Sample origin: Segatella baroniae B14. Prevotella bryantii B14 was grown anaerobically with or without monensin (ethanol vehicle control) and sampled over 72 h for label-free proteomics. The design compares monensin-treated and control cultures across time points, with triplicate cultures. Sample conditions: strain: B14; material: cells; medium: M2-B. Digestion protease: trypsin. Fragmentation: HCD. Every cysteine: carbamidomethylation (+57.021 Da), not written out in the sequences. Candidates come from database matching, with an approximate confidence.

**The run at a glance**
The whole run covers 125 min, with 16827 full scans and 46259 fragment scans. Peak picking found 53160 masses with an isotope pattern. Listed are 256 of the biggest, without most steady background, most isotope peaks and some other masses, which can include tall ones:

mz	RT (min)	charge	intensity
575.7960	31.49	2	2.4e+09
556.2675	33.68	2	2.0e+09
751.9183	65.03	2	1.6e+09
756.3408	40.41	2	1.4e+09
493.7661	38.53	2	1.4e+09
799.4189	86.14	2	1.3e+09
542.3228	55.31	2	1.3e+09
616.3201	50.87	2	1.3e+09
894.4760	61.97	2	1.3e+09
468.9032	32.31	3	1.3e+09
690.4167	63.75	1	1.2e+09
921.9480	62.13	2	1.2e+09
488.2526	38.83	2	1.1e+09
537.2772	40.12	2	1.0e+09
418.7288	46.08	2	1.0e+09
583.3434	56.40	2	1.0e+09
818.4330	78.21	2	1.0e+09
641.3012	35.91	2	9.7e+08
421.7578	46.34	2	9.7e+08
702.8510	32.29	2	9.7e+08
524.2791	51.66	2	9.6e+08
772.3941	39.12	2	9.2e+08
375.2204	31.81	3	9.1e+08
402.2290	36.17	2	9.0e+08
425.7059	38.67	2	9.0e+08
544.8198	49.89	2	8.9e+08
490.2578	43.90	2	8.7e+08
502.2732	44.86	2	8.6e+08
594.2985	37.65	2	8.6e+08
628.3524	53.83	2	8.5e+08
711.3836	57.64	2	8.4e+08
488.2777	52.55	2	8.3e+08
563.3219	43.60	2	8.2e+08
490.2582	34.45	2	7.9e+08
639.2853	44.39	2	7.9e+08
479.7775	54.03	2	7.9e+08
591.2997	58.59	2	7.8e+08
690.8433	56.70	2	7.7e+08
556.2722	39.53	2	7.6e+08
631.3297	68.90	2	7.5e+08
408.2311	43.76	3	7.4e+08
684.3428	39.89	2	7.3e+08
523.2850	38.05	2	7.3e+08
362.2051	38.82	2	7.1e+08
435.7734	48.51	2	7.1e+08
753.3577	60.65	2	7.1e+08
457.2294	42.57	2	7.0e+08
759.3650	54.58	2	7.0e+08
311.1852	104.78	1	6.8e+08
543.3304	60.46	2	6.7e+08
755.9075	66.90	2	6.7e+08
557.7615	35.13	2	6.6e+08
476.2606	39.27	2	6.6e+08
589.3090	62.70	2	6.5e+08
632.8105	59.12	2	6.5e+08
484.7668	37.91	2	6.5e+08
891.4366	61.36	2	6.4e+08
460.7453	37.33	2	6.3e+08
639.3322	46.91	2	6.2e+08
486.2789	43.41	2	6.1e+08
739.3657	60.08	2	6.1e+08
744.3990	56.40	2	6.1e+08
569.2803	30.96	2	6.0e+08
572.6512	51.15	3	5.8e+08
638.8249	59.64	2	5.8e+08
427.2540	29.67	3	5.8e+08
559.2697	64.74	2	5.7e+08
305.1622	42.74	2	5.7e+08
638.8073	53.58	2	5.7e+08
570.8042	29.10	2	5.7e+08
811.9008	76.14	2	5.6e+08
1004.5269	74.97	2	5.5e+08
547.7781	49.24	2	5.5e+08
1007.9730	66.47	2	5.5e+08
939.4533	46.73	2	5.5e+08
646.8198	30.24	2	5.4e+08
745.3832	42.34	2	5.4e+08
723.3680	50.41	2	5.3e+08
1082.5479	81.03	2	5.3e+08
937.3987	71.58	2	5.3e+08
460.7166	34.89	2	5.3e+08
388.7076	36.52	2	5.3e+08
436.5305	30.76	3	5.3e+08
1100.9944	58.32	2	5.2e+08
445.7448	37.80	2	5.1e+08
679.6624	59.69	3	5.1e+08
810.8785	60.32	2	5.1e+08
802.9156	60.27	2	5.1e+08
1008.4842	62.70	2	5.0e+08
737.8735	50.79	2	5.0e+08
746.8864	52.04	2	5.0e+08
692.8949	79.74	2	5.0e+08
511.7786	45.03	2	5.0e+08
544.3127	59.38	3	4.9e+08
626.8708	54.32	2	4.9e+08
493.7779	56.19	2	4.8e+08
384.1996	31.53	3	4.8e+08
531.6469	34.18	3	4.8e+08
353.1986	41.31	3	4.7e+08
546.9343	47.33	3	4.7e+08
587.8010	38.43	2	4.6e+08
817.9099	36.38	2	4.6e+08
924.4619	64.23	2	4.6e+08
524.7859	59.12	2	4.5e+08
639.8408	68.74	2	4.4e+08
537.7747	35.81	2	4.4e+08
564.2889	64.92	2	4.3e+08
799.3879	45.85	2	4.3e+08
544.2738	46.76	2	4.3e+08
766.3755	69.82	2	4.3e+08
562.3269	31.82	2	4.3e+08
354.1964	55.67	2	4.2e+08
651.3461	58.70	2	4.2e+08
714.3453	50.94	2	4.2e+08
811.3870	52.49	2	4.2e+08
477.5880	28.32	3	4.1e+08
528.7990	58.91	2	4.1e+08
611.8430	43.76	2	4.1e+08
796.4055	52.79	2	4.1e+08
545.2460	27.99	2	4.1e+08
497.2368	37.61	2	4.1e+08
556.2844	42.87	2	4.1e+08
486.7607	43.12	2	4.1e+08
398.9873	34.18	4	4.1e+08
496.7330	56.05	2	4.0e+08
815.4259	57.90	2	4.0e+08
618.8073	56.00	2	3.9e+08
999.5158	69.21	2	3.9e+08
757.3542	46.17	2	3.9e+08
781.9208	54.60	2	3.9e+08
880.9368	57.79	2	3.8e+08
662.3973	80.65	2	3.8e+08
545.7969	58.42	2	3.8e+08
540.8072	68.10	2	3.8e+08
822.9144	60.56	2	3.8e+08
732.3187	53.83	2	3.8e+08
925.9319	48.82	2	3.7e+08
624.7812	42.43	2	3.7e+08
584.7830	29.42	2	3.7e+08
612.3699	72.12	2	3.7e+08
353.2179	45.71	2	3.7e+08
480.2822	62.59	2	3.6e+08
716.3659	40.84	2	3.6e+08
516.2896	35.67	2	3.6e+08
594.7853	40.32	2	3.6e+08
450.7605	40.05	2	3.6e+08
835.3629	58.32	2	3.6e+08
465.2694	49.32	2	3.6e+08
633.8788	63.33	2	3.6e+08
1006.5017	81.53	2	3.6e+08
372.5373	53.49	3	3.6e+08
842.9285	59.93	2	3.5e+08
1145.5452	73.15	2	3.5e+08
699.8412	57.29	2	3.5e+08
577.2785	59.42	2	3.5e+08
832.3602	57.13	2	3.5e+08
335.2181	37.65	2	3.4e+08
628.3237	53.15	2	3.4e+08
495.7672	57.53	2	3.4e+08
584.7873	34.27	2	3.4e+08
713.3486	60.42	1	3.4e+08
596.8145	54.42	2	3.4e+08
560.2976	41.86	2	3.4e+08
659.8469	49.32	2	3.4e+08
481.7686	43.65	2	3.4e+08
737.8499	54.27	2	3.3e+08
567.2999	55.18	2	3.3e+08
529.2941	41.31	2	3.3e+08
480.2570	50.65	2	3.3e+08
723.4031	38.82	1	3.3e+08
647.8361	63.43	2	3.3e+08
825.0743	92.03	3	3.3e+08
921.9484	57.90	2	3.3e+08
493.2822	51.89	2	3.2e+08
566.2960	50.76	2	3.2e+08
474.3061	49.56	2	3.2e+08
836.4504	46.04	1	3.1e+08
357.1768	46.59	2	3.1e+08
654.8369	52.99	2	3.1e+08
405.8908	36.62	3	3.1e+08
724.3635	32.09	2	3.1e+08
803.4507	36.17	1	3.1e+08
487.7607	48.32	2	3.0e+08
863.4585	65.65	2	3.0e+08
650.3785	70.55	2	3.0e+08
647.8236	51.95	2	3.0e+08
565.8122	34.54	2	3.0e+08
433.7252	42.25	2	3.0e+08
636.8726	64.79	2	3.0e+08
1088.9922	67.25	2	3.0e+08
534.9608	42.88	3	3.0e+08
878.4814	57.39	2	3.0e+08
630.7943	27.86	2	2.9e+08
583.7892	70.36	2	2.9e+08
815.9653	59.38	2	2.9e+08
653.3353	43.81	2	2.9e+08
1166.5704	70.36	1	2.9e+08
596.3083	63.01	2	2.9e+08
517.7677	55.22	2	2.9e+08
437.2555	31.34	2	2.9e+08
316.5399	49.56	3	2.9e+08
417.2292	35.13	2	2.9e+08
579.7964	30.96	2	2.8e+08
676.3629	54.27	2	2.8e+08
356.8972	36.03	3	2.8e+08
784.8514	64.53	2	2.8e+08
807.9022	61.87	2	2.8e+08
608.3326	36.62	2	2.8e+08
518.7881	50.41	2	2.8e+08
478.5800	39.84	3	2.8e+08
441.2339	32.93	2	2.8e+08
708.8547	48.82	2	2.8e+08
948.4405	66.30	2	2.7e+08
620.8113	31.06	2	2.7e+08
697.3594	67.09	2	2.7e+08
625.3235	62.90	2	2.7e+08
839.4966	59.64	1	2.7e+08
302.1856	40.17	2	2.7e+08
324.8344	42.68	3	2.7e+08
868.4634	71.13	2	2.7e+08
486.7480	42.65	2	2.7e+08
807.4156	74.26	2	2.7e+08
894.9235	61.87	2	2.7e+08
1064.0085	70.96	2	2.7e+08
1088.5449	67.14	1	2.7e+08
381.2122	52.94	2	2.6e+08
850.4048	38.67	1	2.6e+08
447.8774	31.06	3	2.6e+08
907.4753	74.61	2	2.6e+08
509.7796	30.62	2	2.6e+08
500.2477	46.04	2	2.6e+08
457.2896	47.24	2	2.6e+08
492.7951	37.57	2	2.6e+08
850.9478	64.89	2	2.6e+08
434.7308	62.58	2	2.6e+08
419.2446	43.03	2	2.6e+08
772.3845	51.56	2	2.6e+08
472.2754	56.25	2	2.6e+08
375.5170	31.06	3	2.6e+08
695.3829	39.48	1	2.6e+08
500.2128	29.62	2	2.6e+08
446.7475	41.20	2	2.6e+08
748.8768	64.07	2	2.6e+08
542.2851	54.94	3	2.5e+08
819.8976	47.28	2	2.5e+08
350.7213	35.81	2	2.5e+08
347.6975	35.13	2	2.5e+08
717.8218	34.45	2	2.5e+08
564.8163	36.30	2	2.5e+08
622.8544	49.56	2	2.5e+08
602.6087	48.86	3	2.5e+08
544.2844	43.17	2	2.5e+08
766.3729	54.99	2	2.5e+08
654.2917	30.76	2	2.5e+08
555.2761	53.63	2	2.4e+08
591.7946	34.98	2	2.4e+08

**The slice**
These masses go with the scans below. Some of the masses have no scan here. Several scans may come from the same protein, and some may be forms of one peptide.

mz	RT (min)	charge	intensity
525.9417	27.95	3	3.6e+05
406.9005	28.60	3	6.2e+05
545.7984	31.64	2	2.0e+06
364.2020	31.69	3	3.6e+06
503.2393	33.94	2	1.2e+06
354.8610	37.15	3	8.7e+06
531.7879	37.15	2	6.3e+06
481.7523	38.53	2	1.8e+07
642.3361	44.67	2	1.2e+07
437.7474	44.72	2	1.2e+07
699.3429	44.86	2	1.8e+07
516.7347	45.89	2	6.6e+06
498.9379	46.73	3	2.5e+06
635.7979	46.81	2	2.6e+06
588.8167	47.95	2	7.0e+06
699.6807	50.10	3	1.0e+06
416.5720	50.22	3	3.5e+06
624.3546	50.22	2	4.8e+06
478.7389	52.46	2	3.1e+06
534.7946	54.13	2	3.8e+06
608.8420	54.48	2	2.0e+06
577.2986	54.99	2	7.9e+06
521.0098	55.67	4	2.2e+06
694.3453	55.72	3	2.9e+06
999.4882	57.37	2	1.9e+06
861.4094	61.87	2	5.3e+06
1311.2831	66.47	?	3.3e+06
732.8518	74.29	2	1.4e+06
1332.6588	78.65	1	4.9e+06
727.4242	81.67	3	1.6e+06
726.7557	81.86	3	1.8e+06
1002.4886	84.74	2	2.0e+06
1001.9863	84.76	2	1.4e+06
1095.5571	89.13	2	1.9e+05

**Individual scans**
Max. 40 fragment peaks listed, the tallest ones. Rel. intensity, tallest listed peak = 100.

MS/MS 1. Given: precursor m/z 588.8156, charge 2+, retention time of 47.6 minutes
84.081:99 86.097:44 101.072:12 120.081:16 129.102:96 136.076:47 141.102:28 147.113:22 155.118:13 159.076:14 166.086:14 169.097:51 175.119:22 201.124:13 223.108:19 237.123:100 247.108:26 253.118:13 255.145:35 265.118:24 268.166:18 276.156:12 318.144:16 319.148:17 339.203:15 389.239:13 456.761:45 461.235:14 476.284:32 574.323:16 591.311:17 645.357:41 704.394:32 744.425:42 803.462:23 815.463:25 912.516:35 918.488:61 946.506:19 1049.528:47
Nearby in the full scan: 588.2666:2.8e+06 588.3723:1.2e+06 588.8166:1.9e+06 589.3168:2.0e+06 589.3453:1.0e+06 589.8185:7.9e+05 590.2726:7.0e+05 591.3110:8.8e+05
Peptide: TYPAVAIEQGK
Probability: 99%
Ions assigned: 84.081 = imm K-NH3, 86.097 = imm L/I, 101.072 = imm Q, 129.102 = y1-H2O, 136.076 = imm Y, 147.113 = y1, 237.123 = a2, 247.108 = b2-H2O, 265.118 = b2, 268.166 = PAV internal, 339.203 = PAVA internal, 456.761 = y9(2+), 461.235 = y4, 574.323 = y5, 645.357 = y6, 744.425 = y7, 815.463 = y8, 912.516 = y9

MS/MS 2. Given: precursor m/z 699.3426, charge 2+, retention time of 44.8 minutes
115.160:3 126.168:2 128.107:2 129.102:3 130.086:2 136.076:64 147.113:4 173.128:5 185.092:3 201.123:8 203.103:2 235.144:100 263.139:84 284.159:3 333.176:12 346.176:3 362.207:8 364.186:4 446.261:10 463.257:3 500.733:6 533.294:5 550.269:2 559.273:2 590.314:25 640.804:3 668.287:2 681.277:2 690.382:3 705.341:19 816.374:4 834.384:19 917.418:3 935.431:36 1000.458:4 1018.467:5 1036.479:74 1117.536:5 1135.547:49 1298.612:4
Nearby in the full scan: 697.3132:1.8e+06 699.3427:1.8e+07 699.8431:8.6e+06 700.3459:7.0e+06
Peptide: VYVTTEDGSLGEK
Probability: 99%
Ions assigned: 129.102 = y1-H2O, 130.086 = y1-NH3, 136.076 = imm Y, 147.113 = y1, 173.128 = VT-CO internal, 185.092 = TT-H2O internal, 201.123 = VT internal, 203.103 = TT internal, 235.144 = a2, 263.139 = b2, 333.176 = y3, 346.176 = YVT-H2O internal, 362.207 = b3, 364.186 = YVT internal, 446.261 = y4, 463.257 = b4, 533.294 = y5, 559.273 = y11-H2O(2+), 590.314 = y6, 640.804 = y12-H2O(2+), 705.341 = y7, 816.374 = y8-H2O, 834.384 = y8, 917.418 = y9-H2O, 935.431 = y9, 1018.467 = y10-H2O, 1036.479 = y10, 1117.536 = y11-H2O, 1135.547 = y11, 1298.612 = y12

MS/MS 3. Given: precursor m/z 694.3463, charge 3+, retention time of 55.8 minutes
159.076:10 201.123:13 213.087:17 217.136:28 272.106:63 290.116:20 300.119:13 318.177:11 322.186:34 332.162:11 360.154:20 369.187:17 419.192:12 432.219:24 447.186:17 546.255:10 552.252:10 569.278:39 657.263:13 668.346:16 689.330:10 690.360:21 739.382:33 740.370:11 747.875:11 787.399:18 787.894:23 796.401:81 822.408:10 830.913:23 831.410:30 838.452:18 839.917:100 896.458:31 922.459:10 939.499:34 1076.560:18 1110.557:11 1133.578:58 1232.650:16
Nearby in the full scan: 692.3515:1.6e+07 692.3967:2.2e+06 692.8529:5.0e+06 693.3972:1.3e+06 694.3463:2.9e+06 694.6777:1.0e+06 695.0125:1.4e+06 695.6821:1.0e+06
Peptide: ASMISPDFVGHTVAVHNGNK
Probability: 99%
Ions assigned: 159.076 = b2, 201.123 = IS internal, 213.087 = PD internal, 272.106 = b3-H2O, 290.116 = b3, 300.119 = SPD internal, 318.177 = y3, 332.162 = SMI internal, 360.154 = PDF internal, 419.192 = DFVG internal, 432.219 = y4, 447.186 = SPDF internal, 552.252 = y5-NH3, 569.278 = y5, 668.346 = y6, 690.360 = y13(2+), 739.382 = y7, 747.875 = y14(2+), 787.399 = y15-H2O(2+), 787.894 = y15-NH3(2+), 796.401 = y15(2+), 830.913 = y16-H2O(2+), 831.410 = y16-NH3(2+), 838.452 = y8, 839.917 = y16(2+), 896.458 = y17(2+), 939.499 = y9, 1076.560 = y10, 1133.578 = y11, 1232.650 = y12

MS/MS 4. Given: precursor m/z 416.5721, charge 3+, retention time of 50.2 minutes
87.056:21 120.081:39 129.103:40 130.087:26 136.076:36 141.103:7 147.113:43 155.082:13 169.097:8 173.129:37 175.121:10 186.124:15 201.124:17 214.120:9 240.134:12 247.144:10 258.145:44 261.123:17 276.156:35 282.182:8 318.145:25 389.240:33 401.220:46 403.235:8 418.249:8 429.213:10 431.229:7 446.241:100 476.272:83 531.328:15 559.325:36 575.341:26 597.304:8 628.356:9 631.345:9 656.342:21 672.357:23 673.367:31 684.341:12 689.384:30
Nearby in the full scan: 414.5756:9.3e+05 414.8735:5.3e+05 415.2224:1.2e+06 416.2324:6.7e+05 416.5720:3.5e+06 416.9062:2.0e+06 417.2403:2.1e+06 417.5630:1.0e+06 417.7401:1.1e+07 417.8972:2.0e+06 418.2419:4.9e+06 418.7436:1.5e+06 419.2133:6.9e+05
Peptide: KGPYINVSLEK
Probability: 99%
Ions assigned: 87.056 = imm N, 129.103 = y1-H2O, 130.087 = y1-NH3, 136.076 = imm Y, 147.113 = y1, 155.082 = GP internal, 169.097 = b2-NH3, 173.129 = SL-CO internal, 186.124 = b2, 201.124 = SL internal, 214.120 = NV internal, 258.145 = y2-H2O, 261.123 = PY internal, 276.156 = y2, 318.145 = GPY internal, 389.240 = y3, 418.249 = a4, 429.213 = b4-NH3, 431.229 = GPYI internal, 446.241 = b4, 476.272 = y4, 531.328 = a5, 559.325 = b5, 575.341 = y5, 656.342 = b6-NH3, 672.357 = y6-NH3, 673.367 = b6, 689.384 = y6

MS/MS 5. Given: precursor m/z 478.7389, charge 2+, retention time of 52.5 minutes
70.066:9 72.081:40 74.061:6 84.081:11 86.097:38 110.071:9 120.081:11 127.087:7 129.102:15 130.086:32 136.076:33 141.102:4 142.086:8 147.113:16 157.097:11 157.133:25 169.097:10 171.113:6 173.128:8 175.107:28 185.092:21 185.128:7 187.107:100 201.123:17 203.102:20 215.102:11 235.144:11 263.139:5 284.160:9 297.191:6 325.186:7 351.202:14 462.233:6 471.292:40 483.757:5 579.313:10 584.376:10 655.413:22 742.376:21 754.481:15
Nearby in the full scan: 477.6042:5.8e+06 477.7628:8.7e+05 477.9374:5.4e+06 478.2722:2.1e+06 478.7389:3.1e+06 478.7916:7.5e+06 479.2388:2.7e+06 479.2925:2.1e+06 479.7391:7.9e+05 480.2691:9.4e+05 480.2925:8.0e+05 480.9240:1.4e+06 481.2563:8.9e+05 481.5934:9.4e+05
Peptide: DVYVEGFK
Probability: 98%
Ions assigned: 72.081 = imm V, 84.081 = imm K-NH3, 120.081 = imm F, 129.102 = y1-H2O, 130.086 = y1-NH3, 136.076 = imm Y, 147.113 = y1, 187.107 = a2, 215.102 = b2, 235.144 = VY-CO internal, 263.139 = VY internal, 351.202 = y3, 462.233 = y4-H2O, 579.313 = y5, 742.376 = y6
Further peaks fit a co-eluting peptide: TTVALPGGIK, charge 2, m/z 478.79; its peaks: 203.102 = b2, 471.292 = y5, 584.376 = y6, 655.413 = y7, 754.481 = y8

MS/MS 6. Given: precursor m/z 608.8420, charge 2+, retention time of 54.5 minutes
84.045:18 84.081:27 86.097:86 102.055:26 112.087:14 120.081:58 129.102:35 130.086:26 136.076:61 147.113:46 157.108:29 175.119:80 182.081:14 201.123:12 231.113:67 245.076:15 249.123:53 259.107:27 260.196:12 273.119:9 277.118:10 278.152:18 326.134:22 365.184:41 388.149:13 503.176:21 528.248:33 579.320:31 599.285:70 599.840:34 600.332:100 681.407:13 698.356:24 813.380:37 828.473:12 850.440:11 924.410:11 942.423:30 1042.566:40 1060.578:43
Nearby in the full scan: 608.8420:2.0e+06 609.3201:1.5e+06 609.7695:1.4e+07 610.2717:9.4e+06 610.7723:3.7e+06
Peptide: RPISINFVDR
Probability: 99%
Ions assigned: 86.097 = imm L/I, 112.087 = imm R-NH3, 120.081 = imm F, 157.108 = y1-H2O, 175.119 = y1, 273.119 = y2-NH3, 599.840 = p-H2O(2+), 600.332 = p-NH3(2+), 681.407 = b6, 828.473 = b7, 850.440 = y7, 1042.566 = b9, 1060.578 = y9
Further peaks fit a co-eluting peptide: EFEDVAYSMK, charge 2, m/z 609.77; its peaks: 147.113 = y1, 277.118 = b2, 278.152 = y2, 365.184 = y3, 528.248 = y4, 599.285 = y5, 698.356 = y6, 813.380 = y7, 942.423 = y8

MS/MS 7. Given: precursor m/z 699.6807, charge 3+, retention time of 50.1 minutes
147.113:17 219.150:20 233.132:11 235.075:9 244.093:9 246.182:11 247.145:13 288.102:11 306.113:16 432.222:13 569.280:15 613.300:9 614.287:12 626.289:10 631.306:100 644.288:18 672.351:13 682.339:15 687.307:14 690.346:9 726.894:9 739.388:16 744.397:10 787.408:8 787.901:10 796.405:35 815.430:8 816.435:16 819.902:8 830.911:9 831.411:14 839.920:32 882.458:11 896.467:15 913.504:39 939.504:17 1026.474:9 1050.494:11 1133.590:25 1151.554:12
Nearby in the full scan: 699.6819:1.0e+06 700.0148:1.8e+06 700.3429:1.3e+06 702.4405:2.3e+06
Against scan 3, the neutral mass is about 16.00 Da heavier. Shared peaks include that scan's y4, y5, y7, y9, y11, y15(2+), y16(2+) and y17(2+). Shifted by that mass: that scan's b3 to 306.113.
Peptide: ASM[Oxidation]ISPDFVGHTVAVHNGNK
Probability: 90%
Ions assigned: 147.113 = y1, 288.102 = b3-H2O, 306.113 = b3, 432.222 = y4, 569.280 = y5, 739.388 = y7, 787.408 = y15-H2O(2+), 796.405 = y15(2+), 830.911 = y16-H2O(2+), 831.411 = y16-NH3(2+), 839.920 = y16(2+), 896.467 = y17(2+), 939.504 = y9, 1133.590 = y11

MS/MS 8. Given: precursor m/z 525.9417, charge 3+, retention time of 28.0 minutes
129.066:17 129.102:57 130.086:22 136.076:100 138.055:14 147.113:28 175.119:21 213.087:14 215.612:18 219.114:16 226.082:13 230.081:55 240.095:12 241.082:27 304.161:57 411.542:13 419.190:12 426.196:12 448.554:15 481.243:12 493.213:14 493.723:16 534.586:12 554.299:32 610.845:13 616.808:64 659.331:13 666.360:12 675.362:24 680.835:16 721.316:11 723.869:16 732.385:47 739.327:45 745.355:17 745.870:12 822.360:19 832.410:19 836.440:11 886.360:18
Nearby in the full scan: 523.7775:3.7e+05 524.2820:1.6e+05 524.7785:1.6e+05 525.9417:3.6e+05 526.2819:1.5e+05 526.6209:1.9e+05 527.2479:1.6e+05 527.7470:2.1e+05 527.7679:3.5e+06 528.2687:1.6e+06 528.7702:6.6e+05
Peptide: not identified

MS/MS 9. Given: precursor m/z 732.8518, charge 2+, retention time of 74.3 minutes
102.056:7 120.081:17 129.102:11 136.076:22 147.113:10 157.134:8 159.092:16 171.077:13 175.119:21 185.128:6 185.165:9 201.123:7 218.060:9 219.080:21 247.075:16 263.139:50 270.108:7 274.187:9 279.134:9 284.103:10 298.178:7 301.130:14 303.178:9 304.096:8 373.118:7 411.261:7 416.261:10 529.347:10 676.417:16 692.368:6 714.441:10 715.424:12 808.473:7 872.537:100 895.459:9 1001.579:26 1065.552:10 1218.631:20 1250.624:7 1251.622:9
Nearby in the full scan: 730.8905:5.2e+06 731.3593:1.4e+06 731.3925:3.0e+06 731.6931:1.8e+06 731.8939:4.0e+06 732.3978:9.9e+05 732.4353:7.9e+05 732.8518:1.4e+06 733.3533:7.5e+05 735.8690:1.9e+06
Peptide: DMGCEPVFLLGAR
Probability: 99%
Ions assigned: 102.056 = imm E, 120.081 = imm F, 175.119 = y1, 218.060 = GC internal, 219.080 = a2, 247.075 = b2, 303.178 = y3, 304.096 = b3, 416.261 = y4, 529.347 = y5, 676.417 = y6, 872.537 = y8, 1001.579 = y9, 1218.631 = y11

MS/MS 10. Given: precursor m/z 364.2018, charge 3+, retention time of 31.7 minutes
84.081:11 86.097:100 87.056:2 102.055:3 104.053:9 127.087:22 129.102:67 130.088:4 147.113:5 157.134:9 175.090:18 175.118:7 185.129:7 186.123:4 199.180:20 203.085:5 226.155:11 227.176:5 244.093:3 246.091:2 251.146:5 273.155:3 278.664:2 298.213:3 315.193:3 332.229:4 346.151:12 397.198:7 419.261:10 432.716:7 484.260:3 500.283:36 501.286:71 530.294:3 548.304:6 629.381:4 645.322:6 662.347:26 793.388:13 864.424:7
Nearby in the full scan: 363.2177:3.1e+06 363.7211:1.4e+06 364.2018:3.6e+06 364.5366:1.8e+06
Peptide: ILAMNESGKK
Probability: 99%
Ions assigned: 84.081 = imm K-NH3, 86.097 = imm L/I, 87.056 = imm N, 102.055 = imm E, 104.053 = imm M, 129.102 = y1-H2O, 130.088 = y1-NH3, 147.113 = y1, 157.134 = LA-CO internal, 175.090 = AM-CO internal, 185.129 = LA internal, 186.123 = GK internal, 199.180 = a2, 203.085 = AM internal, 227.176 = b2, 244.093 = NE internal, 246.091 = MN internal, 273.155 = SGK internal, 298.213 = b3, 332.229 = y3, 397.198 = y7(2+), 419.261 = y4, 432.716 = y8(2+), 530.294 = y5-H2O, 548.304 = y5, 645.322 = y6-NH3, 662.347 = y6, 793.388 = y7, 864.424 = y8

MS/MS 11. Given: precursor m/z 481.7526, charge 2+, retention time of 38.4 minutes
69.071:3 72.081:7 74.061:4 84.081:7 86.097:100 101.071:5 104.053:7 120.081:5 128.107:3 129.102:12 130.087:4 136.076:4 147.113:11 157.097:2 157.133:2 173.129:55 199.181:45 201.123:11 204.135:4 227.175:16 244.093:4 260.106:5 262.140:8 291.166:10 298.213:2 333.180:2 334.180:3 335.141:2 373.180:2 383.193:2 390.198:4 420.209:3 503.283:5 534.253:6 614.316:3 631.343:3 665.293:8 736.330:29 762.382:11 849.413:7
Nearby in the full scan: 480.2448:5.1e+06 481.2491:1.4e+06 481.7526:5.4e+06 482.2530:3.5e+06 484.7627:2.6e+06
Compared with scan 10, the neutral mass is about 128.09 Da lighter. Recurring here: scan 10's b2, b3 and y1. Moved by the same mass: scan 10's y3 to 204.135 (y2 here), y4 to 291.166 (y3 here), y5 to 420.209 (y4 here), y6 to 534.253 (y5 here), y7 to 665.293 (y6 here).
Peptide: ILAMNESGK
Probability: 99%
Ions assigned: 84.081 = imm K-NH3, 86.097 = imm L/I, 104.053 = imm M, 129.102 = y1-H2O, 130.087 = y1-NH3, 147.113 = y1, 199.181 = a2, 204.135 = y2, 227.175 = b2, 244.093 = NE internal, 291.166 = y3, 298.213 = b3, 420.209 = y4, 534.253 = y5, 665.293 = y6, 736.330 = y7, 849.413 = y8

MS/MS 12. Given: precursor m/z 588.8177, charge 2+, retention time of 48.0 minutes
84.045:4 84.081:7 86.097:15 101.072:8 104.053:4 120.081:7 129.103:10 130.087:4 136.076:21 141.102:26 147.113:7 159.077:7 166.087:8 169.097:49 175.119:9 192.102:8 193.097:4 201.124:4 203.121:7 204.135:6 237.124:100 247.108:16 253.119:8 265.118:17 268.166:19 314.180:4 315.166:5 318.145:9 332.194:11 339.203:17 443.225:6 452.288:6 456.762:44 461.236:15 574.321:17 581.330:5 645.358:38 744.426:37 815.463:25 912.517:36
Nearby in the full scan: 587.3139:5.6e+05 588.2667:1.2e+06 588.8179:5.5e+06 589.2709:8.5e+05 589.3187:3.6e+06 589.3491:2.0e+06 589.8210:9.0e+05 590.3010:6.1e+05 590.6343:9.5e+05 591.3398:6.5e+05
Same precursor as scan 1 and at about the same time. Recurring here: scan 1's y1, y4, y5, y6, y7, y8, y9 and y9(2+).
Peptide: TYPAVAIEQGK
Probability: 99%
Ions assigned: 84.045 = imm E-H2O, 84.081 = imm K-NH3, 86.097 = imm L/I, 101.072 = imm Q, 129.103 = y1-H2O, 130.087 = y1-NH3, 136.076 = imm Y, 141.102 = PA-CO internal, 147.113 = y1, 169.097 = PA internal, 204.135 = y2, 237.124 = a2, 247.108 = b2-H2O, 265.118 = b2, 268.166 = PAV internal, 314.180 = y6-H2O(2+), 315.166 = y3-NH3, 332.194 = y3, 339.203 = PAVA internal, 443.225 = y4-H2O, 452.288 = PAVAI internal, 456.762 = y9(2+), 461.236 = y4, 574.321 = y5, 581.330 = PAVAIE internal, 645.358 = y6, 744.426 = y7, 815.463 = y8, 912.517 = y9

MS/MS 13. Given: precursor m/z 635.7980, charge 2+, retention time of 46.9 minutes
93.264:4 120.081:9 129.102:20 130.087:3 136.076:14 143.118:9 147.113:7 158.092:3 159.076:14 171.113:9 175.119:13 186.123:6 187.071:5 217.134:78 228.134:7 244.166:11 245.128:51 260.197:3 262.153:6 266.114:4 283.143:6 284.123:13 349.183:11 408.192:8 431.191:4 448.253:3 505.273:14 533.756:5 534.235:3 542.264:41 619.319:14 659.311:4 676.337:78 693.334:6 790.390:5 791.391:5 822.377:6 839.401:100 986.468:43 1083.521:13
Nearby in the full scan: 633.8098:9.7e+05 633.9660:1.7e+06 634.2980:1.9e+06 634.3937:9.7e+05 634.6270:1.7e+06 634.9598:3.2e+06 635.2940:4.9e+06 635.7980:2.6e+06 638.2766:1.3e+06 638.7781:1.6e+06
Peptide: DAPFYGNGVSSR as its M+1 isotope
Probability: 99%
Ions assigned: 120.081 = imm F, 136.076 = imm Y, 158.092 = y1-NH3, 159.076 = a2, 175.119 = y1, 187.071 = b2, 217.134 = PF-CO internal, 245.128 = PF internal, 262.153 = y2, 266.114 = b3-H2O, 284.123 = b3, 349.183 = y3, 408.192 = PFY internal, 431.191 = b4, 448.253 = y4, 505.273 = y5, 533.756 = y10-NH3(2+), 542.264 = y10(2+), 619.319 = y6, 659.311 = y7-NH3, 676.337 = y7, 822.377 = y8-NH3, 839.401 = y8, 986.468 = y9, 1083.521 = y10

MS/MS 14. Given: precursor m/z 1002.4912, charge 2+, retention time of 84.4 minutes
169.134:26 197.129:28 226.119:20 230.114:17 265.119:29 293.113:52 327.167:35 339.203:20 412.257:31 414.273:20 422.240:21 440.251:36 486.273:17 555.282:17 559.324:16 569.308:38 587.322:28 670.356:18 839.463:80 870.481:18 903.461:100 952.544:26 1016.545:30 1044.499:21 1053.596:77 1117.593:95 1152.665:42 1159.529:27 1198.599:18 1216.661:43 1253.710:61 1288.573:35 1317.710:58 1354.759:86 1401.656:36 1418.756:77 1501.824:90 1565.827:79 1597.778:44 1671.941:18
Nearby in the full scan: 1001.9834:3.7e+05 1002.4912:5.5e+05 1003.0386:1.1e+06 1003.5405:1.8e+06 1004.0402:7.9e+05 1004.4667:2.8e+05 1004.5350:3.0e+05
Peptide: YEIPVIEDAAEAFGSTYK as its M+1 isotope
Probability: 90%
Ions assigned: 265.119 = a2, 293.113 = b2, 555.282 = y5, 1044.499 = y10, 1159.529 = y11, 1288.573 = y12, 1401.656 = y13, 1597.778 = y15

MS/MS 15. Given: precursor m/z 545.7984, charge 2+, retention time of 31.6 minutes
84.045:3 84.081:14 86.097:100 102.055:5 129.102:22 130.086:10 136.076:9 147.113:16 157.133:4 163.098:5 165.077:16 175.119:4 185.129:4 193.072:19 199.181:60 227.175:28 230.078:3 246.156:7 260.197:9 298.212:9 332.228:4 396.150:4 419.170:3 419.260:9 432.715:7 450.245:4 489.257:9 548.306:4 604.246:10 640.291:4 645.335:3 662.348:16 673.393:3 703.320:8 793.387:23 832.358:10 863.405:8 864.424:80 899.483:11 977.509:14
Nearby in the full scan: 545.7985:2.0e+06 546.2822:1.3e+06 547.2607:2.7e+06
Same neutral mass as scan 10, at another charge and at about the same time. Recurring here: scan 10's y1, y3, y4, y5, y6, y7, y8 and y8(2+).
Peptide: ILAMNESGKK
Probability: 99%
Ions assigned: 84.045 = imm E-H2O, 84.081 = imm K-NH3, 86.097 = imm L/I, 102.055 = imm E, 129.102 = y1-H2O, 130.086 = y1-NH3, 147.113 = y1, 157.133 = LA-CO internal, 185.129 = LA internal, 199.181 = a2, 227.175 = b2, 298.212 = b3, 332.228 = y3, 419.260 = y4, 432.715 = y8(2+), 489.257 = y9(2+), 548.306 = y5, 662.348 = y6, 793.387 = y7, 864.424 = y8, 977.509 = y9

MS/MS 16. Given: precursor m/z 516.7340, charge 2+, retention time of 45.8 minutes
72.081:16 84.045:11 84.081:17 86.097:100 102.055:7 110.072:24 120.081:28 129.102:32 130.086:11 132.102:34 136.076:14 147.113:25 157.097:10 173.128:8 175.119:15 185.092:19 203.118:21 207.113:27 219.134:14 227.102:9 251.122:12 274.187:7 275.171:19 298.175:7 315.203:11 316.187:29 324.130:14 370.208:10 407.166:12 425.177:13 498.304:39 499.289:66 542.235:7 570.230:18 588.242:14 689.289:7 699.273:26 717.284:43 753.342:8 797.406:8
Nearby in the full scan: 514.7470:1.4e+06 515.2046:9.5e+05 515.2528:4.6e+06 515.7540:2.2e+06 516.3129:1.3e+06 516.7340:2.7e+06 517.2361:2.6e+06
Peptide: EGHTYEPSI
Probability: 99%
Ions assigned: 84.045 = imm E-H2O, 86.097 = imm L/I, 102.055 = a1, 110.072 = imm H, 132.102 = y1, 136.076 = imm Y, 157.097 = PS-CO internal, 185.092 = PS internal, 219.134 = y2, 227.102 = EP internal, 298.175 = y3-H2O, 316.187 = y3, 324.130 = b3, 407.166 = b4-H2O, 425.177 = b4, 570.230 = b5-H2O, 588.242 = b5, 689.289 = a6, 699.273 = b6-H2O, 717.284 = b6

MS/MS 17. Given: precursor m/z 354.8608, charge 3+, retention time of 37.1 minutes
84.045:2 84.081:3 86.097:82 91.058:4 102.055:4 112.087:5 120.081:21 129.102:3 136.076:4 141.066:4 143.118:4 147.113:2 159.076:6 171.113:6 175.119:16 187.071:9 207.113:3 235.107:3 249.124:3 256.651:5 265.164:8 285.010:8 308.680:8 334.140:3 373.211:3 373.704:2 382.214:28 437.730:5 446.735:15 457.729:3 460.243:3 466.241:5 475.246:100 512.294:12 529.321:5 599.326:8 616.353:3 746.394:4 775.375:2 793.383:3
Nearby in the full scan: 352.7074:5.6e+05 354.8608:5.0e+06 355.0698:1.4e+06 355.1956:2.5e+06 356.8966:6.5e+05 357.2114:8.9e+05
Peptide: LGEFSPTRR
Probability: 99%
Ions assigned: 84.045 = imm E-H2O, 86.097 = imm L/I, 102.055 = imm E, 112.087 = imm R-NH3, 120.081 = imm F, 143.118 = a2, 159.076 = GE-CO internal, 171.113 = b2, 175.119 = y1, 187.071 = GE internal, 207.113 = FS-CO internal, 235.107 = FS internal, 256.651 = y4-NH3(2+), 265.164 = y4(2+), 308.680 = y5(2+), 334.140 = GEF internal, 373.211 = y6-H2O(2+), 373.704 = y6-NH3(2+), 382.214 = y6(2+), 437.730 = y7-H2O(2+), 446.735 = y7(2+), 466.241 = y8-H2O(2+), 475.246 = y8(2+), 512.294 = y4-NH3, 529.321 = y4, 599.326 = y5-NH3, 616.353 = y5, 746.394 = y6-NH3

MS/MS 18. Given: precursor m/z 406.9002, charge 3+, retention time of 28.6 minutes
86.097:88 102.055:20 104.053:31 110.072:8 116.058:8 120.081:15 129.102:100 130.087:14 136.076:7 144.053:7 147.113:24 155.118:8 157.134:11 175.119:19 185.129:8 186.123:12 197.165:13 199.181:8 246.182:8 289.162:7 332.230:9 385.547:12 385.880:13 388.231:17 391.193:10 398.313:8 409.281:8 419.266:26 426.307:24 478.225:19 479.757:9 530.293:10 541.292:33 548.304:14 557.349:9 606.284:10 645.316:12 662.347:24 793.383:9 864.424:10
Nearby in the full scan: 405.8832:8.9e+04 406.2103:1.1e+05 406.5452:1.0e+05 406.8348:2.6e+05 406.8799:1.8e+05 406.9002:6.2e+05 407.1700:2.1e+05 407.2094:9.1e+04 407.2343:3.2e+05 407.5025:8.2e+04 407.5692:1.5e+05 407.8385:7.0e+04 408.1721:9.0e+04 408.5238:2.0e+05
Relative to scan 10, the neutral mass is about 128.10 Da heavier. Shared peaks include that scan's y1, y3, y4, y5, y6, y7 and y8. Shifted by that mass: scan 10's b3 to 426.307 (b4 here).
Peptide: KILAMNESGKK
Probability: 99%
Ions assigned: 86.097 = imm L/I, 102.055 = imm E, 104.053 = imm M, 129.102 = y1-H2O, 130.087 = y1-NH3, 147.113 = y1, 157.134 = LA-CO internal, 185.129 = LA internal, 186.123 = GK internal, 332.230 = y3, 398.313 = a4, 409.281 = b4-NH3, 419.266 = y4, 426.307 = b4, 530.293 = y5-H2O, 548.304 = y5, 557.349 = b5, 645.316 = y6-NH3, 662.347 = y6, 793.383 = y7, 864.424 = y8

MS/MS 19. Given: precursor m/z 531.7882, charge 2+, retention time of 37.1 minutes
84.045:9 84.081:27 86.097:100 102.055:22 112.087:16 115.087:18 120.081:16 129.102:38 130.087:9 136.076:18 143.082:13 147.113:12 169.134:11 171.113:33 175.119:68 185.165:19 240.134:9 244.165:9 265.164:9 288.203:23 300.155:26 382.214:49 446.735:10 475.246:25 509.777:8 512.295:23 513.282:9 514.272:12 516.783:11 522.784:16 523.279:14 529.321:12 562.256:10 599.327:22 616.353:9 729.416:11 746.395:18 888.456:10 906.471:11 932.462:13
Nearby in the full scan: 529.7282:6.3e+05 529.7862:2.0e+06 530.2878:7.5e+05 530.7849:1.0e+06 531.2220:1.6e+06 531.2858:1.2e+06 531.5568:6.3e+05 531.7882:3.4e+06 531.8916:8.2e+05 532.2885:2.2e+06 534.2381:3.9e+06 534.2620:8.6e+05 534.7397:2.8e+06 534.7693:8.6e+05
The same neutral mass as scan 17, at another charge and at about the same time. Recurring here: that scan's b2, y1, y4, y4(2+), y5, y6(2+), y7(2+) and y8(2+).
Peptide: LGEFSPTRR
Probability: 99%
Ions assigned: 84.045 = imm E-H2O, 86.097 = imm L/I, 102.055 = imm E, 112.087 = imm R-NH3, 120.081 = imm F, 171.113 = b2, 175.119 = y1, 265.164 = y4(2+), 300.155 = b3, 382.214 = y6(2+), 446.735 = y7(2+), 475.246 = y8(2+), 512.295 = y4-NH3, 522.784 = p-H2O(2+), 523.279 = p-NH3(2+), 529.321 = y4, 599.327 = y5-NH3, 616.353 = y5, 746.395 = y6-NH3, 888.456 = b8, 932.462 = y8-NH3

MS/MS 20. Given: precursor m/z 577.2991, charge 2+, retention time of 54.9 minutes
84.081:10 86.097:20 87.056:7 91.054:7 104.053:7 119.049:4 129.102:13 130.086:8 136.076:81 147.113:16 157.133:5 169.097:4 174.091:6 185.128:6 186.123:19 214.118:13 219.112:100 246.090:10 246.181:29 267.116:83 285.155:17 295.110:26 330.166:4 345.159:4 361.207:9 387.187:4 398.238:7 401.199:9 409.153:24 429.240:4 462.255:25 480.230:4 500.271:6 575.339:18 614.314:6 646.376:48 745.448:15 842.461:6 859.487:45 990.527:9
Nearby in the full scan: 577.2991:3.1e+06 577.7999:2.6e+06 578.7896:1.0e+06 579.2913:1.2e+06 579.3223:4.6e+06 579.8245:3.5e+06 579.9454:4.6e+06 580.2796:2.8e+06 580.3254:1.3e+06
Peptide: YMNVAITDVK
Probability: 99%
Ions assigned: 84.081 = imm K-NH3, 86.097 = imm L/I, 87.056 = imm N, 104.053 = imm M, 129.102 = y1-H2O, 130.086 = y1-NH3, 136.076 = imm Y, 147.113 = y1, 157.133 = AI-CO internal, 185.128 = AI internal, 186.123 = NV-CO internal, 214.118 = NV internal, 246.090 = MN internal, 246.181 = y2, 267.116 = a2, 285.155 = NVA internal, 295.110 = b2, 330.166 = ITD internal, 345.159 = MNV internal, 361.207 = y3, 398.238 = NVAI internal, 401.199 = AITD internal, 409.153 = b3, 462.255 = y4, 575.339 = y5, 646.376 = y6, 745.448 = y7, 842.461 = y8-NH3, 859.487 = y8, 990.527 = y9

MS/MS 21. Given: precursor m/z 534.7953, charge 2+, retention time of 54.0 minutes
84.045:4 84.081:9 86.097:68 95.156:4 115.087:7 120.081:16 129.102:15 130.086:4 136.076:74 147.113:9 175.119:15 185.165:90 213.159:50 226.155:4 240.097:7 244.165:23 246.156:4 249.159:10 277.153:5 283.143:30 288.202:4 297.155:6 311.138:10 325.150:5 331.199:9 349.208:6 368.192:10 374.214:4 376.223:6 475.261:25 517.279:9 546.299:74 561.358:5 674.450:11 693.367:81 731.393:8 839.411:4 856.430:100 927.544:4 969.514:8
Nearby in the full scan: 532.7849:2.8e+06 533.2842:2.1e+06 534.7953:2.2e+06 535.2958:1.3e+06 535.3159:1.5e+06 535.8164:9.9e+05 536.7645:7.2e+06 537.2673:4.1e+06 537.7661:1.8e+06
Peptide: VLYFATQAR
Probability: 99%
Ions assigned: 84.045 = imm Q-NH3, 86.097 = imm L/I, 120.081 = imm F, 136.076 = imm Y, 175.119 = y1, 185.165 = a2, 213.159 = b2, 246.156 = y2, 249.159 = LY-CO internal, 277.153 = LY internal, 283.143 = YF-CO internal, 311.138 = YF internal, 374.214 = y3, 376.223 = b3, 475.261 = y4, 546.299 = y5, 693.367 = y6, 839.411 = y7-NH3, 856.430 = y7, 969.514 = y8

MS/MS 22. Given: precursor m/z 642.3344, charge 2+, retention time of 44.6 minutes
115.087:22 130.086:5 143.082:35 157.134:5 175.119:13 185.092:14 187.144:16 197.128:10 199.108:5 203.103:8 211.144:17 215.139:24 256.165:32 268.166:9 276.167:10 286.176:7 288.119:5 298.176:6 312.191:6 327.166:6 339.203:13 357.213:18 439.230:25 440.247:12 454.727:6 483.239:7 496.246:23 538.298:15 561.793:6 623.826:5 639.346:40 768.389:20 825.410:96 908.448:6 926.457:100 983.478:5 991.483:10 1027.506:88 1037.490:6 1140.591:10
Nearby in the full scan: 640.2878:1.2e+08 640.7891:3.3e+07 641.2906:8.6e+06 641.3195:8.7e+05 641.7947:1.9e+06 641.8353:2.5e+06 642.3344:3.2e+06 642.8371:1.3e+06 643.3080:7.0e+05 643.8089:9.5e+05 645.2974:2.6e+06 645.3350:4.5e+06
Peptide: AALTTGETVYTR as its M+1 isotope
Probability: 99%
Ions assigned: 115.087 = a2, 143.082 = b2, 175.119 = y1, 185.092 = TT-H2O internal, 187.144 = LT-CO internal, 197.128 = LT-H2O internal, 203.103 = TT internal, 215.139 = LT internal, 256.165 = b3, 268.166 = ALT-H2O internal, 276.167 = y2, 286.176 = ALT internal, 288.119 = TGE internal, 339.203 = b4-H2O, 357.213 = b4, 439.230 = y3, 440.247 = b5-H2O, 454.727 = y8-H2O(2+), 538.298 = y4, 561.793 = y10-H2O(2+), 639.346 = y5, 768.389 = y6, 825.410 = y7, 908.448 = y8-H2O, 926.457 = y8, 1027.506 = y9, 1140.591 = y10

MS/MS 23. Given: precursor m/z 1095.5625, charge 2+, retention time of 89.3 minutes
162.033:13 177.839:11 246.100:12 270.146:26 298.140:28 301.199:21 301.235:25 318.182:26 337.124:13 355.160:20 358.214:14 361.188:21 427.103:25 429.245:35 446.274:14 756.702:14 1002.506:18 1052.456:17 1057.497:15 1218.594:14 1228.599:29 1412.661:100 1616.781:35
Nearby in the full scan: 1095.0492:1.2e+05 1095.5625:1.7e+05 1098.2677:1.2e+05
Peptide: LGFVGVGFPSPEEWYYTIK as its M+1 isotope
Probability: 85%
Ions assigned: 318.182 = b3, 361.188 = GFVG internal, 1002.506 = y7, 1228.599 = y9, 1412.661 = y11, 1616.781 = y13

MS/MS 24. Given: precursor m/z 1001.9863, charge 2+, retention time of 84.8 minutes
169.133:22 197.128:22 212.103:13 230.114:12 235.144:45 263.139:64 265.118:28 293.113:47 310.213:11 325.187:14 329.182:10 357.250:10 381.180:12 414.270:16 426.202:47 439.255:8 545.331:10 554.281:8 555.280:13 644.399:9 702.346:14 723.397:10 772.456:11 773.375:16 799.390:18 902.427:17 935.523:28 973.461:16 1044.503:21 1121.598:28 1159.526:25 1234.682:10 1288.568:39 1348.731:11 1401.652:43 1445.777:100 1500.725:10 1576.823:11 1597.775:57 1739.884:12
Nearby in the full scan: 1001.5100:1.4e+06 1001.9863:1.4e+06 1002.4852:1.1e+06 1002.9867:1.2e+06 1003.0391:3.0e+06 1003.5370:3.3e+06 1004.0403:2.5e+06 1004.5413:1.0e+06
Peptide: YEIPVIEDAAEAFGSTYK
Probability: 99%
Ions assigned: 265.118 = a2, 293.113 = b2, 310.213 = IPV internal, 439.255 = EIPV internal, 554.281 = PVIED internal, 555.280 = y5, 702.346 = y6, 773.375 = y7, 799.390 = y15(2+), 902.427 = y8, 973.461 = y9, 1044.503 = y10, 1159.526 = y11, 1288.568 = y12, 1401.652 = y13, 1500.725 = y14, 1597.775 = y15
Further peaks fit a co-eluting peptide: YVYMPNLWYQVTSPLK, charge 2, m/z 1001.51; its peaks: 263.139 = b2, 357.250 = y3, 426.202 = b3, 545.331 = y5, 644.399 = y6, 772.456 = y7, 935.523 = y8, 1121.598 = y9, 1234.682 = y10, 1348.731 = y11, 1445.777 = y12, 1576.823 = y13, 1739.884 = y14

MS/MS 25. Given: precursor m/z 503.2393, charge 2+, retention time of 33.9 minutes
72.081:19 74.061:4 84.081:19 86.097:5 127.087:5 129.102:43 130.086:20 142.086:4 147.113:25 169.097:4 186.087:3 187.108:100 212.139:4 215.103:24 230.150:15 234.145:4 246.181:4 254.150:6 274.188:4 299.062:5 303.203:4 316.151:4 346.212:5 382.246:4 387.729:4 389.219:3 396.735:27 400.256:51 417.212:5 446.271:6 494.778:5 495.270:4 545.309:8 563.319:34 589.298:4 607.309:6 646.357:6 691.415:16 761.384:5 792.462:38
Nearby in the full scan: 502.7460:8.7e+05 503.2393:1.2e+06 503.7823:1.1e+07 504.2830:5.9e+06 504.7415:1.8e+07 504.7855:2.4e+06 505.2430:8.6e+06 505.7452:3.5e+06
Peptide: none found
Several fragments fit a peptide of similar m/z: DVTKYPGVK, charge 2, m/z 503.78; its peaks: 147.113 = y1, 215.103 = b2, 246.181 = y2, 303.203 = y3, 316.151 = b3, 400.256 = y4, 563.319 = y5, 607.309 = b5, 691.415 = y6, 761.384 = b7, 792.462 = y7

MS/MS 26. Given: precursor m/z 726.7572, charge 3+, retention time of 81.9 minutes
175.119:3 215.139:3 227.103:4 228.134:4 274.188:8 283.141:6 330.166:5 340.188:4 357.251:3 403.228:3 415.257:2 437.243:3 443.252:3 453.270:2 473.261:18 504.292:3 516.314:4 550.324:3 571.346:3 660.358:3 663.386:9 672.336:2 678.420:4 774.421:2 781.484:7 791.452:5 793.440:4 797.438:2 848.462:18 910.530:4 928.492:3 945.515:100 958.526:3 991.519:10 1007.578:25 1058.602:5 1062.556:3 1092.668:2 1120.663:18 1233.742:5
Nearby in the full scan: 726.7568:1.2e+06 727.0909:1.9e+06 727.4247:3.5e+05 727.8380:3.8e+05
Peptide: LTDLKPLPEIIPGQFLEVR
Probability: 99%
Ions assigned: 175.119 = y1, 215.139 = b2, 227.103 = PE internal, 274.188 = y2, 283.141 = PGQ internal, 330.166 = b3, 340.188 = LPE internal, 403.228 = y3, 415.257 = a4, 437.243 = PLPE internal, 443.252 = b4, 453.270 = LPEI internal, 473.261 = y8(2+), 504.292 = b9(2+), 516.314 = y4, 550.324 = PLPEI internal, 571.346 = b5, 663.386 = y5, 672.336 = PGQFLE internal, 774.421 = y6-NH3, 781.484 = b7, 848.462 = y7, 928.492 = y8-NH3, 945.515 = y8, 1007.578 = b9, 1058.602 = y9, 1092.668 = a10, 1120.663 = b10, 1233.742 = b11

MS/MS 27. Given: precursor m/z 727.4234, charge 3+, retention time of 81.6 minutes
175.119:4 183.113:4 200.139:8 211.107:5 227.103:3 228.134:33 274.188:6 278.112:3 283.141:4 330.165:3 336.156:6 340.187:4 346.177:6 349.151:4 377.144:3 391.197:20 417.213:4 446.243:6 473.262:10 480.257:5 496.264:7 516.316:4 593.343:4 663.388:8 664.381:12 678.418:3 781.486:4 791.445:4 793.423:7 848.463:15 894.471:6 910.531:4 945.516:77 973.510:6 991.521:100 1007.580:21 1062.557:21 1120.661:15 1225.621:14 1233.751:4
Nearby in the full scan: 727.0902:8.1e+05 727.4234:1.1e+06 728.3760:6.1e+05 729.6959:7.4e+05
Peptide: LTDLKPLPEIIPGQFLEVR as its M+2 isotope
Probability: 99%
Ions assigned: 175.119 = y1, 274.188 = y2, 283.141 = PGQ internal, 330.165 = b3, 340.187 = LPE internal, 446.243 = GQFL internal, 473.262 = y8(2+), 516.316 = y4, 663.388 = y5, 781.486 = b7, 791.445 = y6, 848.463 = y7, 945.516 = y8, 1007.580 = b9, 1120.661 = b10, 1233.751 = b11

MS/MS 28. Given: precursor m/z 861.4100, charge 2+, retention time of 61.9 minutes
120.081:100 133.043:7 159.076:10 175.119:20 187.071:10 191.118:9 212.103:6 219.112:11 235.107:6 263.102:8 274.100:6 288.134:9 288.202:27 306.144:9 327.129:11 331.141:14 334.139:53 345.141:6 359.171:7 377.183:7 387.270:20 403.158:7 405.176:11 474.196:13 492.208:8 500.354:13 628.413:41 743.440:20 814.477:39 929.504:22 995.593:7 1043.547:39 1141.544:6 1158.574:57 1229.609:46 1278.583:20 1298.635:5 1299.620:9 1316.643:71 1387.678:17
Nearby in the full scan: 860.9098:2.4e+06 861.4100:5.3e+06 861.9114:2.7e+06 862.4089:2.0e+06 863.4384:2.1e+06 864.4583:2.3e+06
Peptide: ADFASADNDADQLVLR as its M+1 isotope
Probability: 90%
Ions assigned: 120.081 = imm F, 159.076 = a2, 175.119 = y1, 187.071 = b2, 191.118 = FA-CO internal, 219.112 = FA internal, 235.107 = DF-CO internal, 263.102 = DF internal, 288.202 = y2, 306.144 = a3, 334.139 = b3, 345.141 = ASAD internal, 377.183 = a4, 387.270 = y3, 405.176 = b4, 474.196 = b5-H2O, 492.208 = b5, 500.354 = y4, 628.413 = y5, 743.440 = y6, 814.477 = y7, 929.504 = y8, 1043.547 = y9, 1141.544 = y10-NH3, 1158.574 = y10, 1229.609 = y11, 1298.635 = y12-H2O, 1299.620 = y12-NH3, 1316.643 = y12, 1387.678 = y13

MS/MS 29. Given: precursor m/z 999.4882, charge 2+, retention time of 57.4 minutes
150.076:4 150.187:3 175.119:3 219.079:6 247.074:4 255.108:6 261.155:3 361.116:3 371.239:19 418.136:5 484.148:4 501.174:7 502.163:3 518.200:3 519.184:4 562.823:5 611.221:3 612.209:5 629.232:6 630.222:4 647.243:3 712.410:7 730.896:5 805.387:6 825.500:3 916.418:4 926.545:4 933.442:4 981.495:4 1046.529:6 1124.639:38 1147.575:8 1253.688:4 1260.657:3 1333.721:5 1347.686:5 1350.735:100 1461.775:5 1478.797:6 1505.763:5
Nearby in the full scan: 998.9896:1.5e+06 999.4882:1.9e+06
Peptide: YSNQGTSLTIQGEMNINK
Probability: 90%
Ions assigned: 261.155 = y2, 805.387 = y7, 916.418 = y8-NH3, 933.442 = y8, 1046.529 = y9, 1147.575 = y10, 1260.657 = y11, 1347.686 = y12, 1505.763 = y14
Further peaks fit a co-eluting peptide: DMNGTQPEPTTLNNIPVR, charge 2, m/z 998.99; its peaks: 175.119 = y1, 247.074 = b2, 361.116 = b3, 371.239 = y3, 418.136 = b4, 519.184 = b5, 647.243 = b6, 712.410 = y6, 926.545 = y8, 1124.639 = y10, 1253.688 = y11, 1350.735 = y12, 1478.797 = y13

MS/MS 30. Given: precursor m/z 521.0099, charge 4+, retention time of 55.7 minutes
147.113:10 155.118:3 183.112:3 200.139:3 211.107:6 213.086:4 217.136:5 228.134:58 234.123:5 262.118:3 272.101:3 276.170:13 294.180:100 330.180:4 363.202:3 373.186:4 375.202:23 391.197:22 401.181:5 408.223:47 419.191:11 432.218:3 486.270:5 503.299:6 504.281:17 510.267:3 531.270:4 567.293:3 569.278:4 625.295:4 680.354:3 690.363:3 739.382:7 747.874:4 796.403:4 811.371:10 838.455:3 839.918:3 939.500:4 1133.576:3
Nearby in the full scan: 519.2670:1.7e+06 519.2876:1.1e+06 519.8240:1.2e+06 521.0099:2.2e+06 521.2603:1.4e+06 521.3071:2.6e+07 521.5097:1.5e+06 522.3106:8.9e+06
The same neutral mass as scan 3, in a different charge state and at about the same time. The peaks in common include scan 3's y7, y8, y9, y11, y13(2+), y14(2+), y15(2+) and y16(2+).
Peptide: ASMISPDFVGHTVAVHNGNK
Probability: 90%
Ions assigned: 147.113 = y1, 262.118 = a3, 432.218 = y4, 531.270 = y15(3+), 567.293 = y11(2+), 569.278 = y5, 690.363 = y13(2+), 739.382 = y7, 747.874 = y14(2+), 796.403 = y15(2+), 838.455 = y8, 839.918 = y16(2+), 939.500 = y9, 1133.576 = y11

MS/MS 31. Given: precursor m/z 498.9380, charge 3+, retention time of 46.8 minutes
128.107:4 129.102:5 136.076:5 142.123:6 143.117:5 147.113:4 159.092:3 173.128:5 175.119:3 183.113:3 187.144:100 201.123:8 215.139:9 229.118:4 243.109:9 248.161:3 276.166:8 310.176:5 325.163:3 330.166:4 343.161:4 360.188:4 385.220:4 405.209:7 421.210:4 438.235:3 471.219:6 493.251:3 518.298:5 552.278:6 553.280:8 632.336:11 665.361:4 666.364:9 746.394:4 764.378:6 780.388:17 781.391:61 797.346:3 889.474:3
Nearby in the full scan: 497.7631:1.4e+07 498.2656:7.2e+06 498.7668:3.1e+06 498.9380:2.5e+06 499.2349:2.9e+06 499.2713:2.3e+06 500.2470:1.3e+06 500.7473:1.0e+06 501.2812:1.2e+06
Peptide: IQNHLASVNIETR
Probability: 90%
Ions assigned: 175.119 = y1, 276.166 = y2, 405.209 = y3, 493.251 = b4, 518.298 = y4, 632.336 = y5, 746.394 = b7-H2O, 889.474 = y8

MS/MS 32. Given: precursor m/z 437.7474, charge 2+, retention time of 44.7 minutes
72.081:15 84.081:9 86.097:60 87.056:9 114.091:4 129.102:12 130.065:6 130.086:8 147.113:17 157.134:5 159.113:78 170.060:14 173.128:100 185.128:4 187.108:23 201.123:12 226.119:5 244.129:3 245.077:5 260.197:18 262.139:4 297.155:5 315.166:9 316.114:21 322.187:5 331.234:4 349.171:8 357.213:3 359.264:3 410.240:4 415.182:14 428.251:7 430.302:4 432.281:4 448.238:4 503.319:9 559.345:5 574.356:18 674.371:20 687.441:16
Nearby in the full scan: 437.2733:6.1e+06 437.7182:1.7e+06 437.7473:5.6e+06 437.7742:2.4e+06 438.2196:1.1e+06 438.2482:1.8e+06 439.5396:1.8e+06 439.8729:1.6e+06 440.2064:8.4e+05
Peptide: SLDEAVIK
Probability: 99%
Ions assigned: 72.081 = imm V, 84.081 = imm K-NH3, 86.097 = imm L/I, 129.102 = y1-H2O, 130.086 = y1-NH3, 147.113 = y1, 173.128 = a2, 201.123 = b2, 245.077 = DE internal, 260.197 = y2, 316.114 = DEA internal, 359.264 = y3, 415.182 = DEAV internal, 430.302 = y4, 559.345 = y5, 674.371 = y6

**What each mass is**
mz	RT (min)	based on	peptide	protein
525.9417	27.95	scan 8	unknown	-
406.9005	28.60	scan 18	KILAMNESGKK	rpsS
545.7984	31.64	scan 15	ILAMNESGKK	rpsS
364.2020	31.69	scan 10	ILAMNESGKK	rpsS
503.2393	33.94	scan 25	unknown	-
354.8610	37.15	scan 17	LGEFSPTRR	rpsS
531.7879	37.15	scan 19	LGEFSPTRR	rpsS
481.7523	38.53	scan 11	ILAMNESGK	rpsS
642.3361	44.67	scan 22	AALTTGETVYTR as its M+1 isotope	Putative lipoprotein (D8DTR1)
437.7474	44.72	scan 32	SLDEAVIK	Putative perosamine synthetase (D8DZP8)
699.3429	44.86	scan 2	VYVTTEDGSLGEK	pyrDII
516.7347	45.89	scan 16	EGHTYEPSI	Putative lipoprotein (D8DTR1)
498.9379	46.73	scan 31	IQNHLASVNIETR	Putative perosamine synthetase (D8DZP8)
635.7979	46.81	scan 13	DAPFYGNGVSSR as its M+1 isotope	Putative perosamine synthetase (D8DZP8)
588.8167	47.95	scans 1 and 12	TYPAVAIEQGK	Putative lipoprotein (D8DTR1)
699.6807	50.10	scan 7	ASM[Oxidation]ISPDFVGHTVAVHNGNK	rpsS
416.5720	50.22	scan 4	KGPYINVSLEK	rpsS
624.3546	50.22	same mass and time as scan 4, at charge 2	KGPYINVSLEK	rpsS
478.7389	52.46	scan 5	DVYVEGFK	Putative perosamine synthetase (D8DZP8)
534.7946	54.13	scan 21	VLYFATQAR	Putative perosamine synthetase (D8DZP8)
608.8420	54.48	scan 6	RPISINFVDR	pyrDII
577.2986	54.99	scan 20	YMNVAITDVK	Putative lipoprotein (D8DTR1)
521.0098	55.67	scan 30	ASMISPDFVGHTVAVHNGNK	rpsS
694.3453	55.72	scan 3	ASMISPDFVGHTVAVHNGNK	rpsS
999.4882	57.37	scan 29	YSNQGTSLTIQGEMNINK	Putative lipoprotein (D8DTR1)
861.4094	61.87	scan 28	ADFASADNDADQLVLR as its M+1 isotope	-
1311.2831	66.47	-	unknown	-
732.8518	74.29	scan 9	DMGCEPVFLLGAR	pyrDII
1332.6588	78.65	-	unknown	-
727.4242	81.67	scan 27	LTDLKPLPEIIPGQFLEVR as its M+2 isotope	pyrDII
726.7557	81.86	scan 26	LTDLKPLPEIIPGQFLEVR	pyrDII
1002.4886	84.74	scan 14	YEIPVIEDAAEAFGSTYK as its M+1 isotope	Putative perosamine synthetase (D8DZP8)
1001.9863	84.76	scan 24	YEIPVIEDAAEAFGSTYK	Putative perosamine synthetase (D8DZP8)
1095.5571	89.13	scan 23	LGFVGVGFPSPEEWYYTIK as its M+1 isotope	Putative lipoprotein (D8DTR1)

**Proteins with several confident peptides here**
- Scans 1, 12, 16, 20, 22, 23 and 29: 6 peptides of Putative lipoprotein (PBR_1495, D8DTR1, Segatella baroniae). These scans cover residues 91-118, 223-264 and 308-316 of its 316 residues.
- Scans 2, 6, 9, 26 and 27: 4 peptides of Dihydroorotate dehydrogenase B (NAD(+)), electron transfer subunit (pyrDII, D8DZA9, Segatella baroniae). These scans cover residues 25-43, 54-63, 132-144 and 161-173 of its 258 residues.
- Scans 3, 4, 7, 10, 11, 15, 17, 18, 19 and 30: 6 peptides of Small ribosomal subunit protein uS19 (rpsS, D8E057, Segatella baroniae). These scans cover residues 7-28, 37-56 and 71-79 of its 89 residues.
- Scans 5, 13, 14, 21, 24, 31 and 32: 6 peptides of Putative perosamine synthetase (PBR_0655, D8DZP8, Segatella baroniae). These scans cover residues 157-174, 214-222, 266-281, 317-329 and 343-354 of its 384 residues.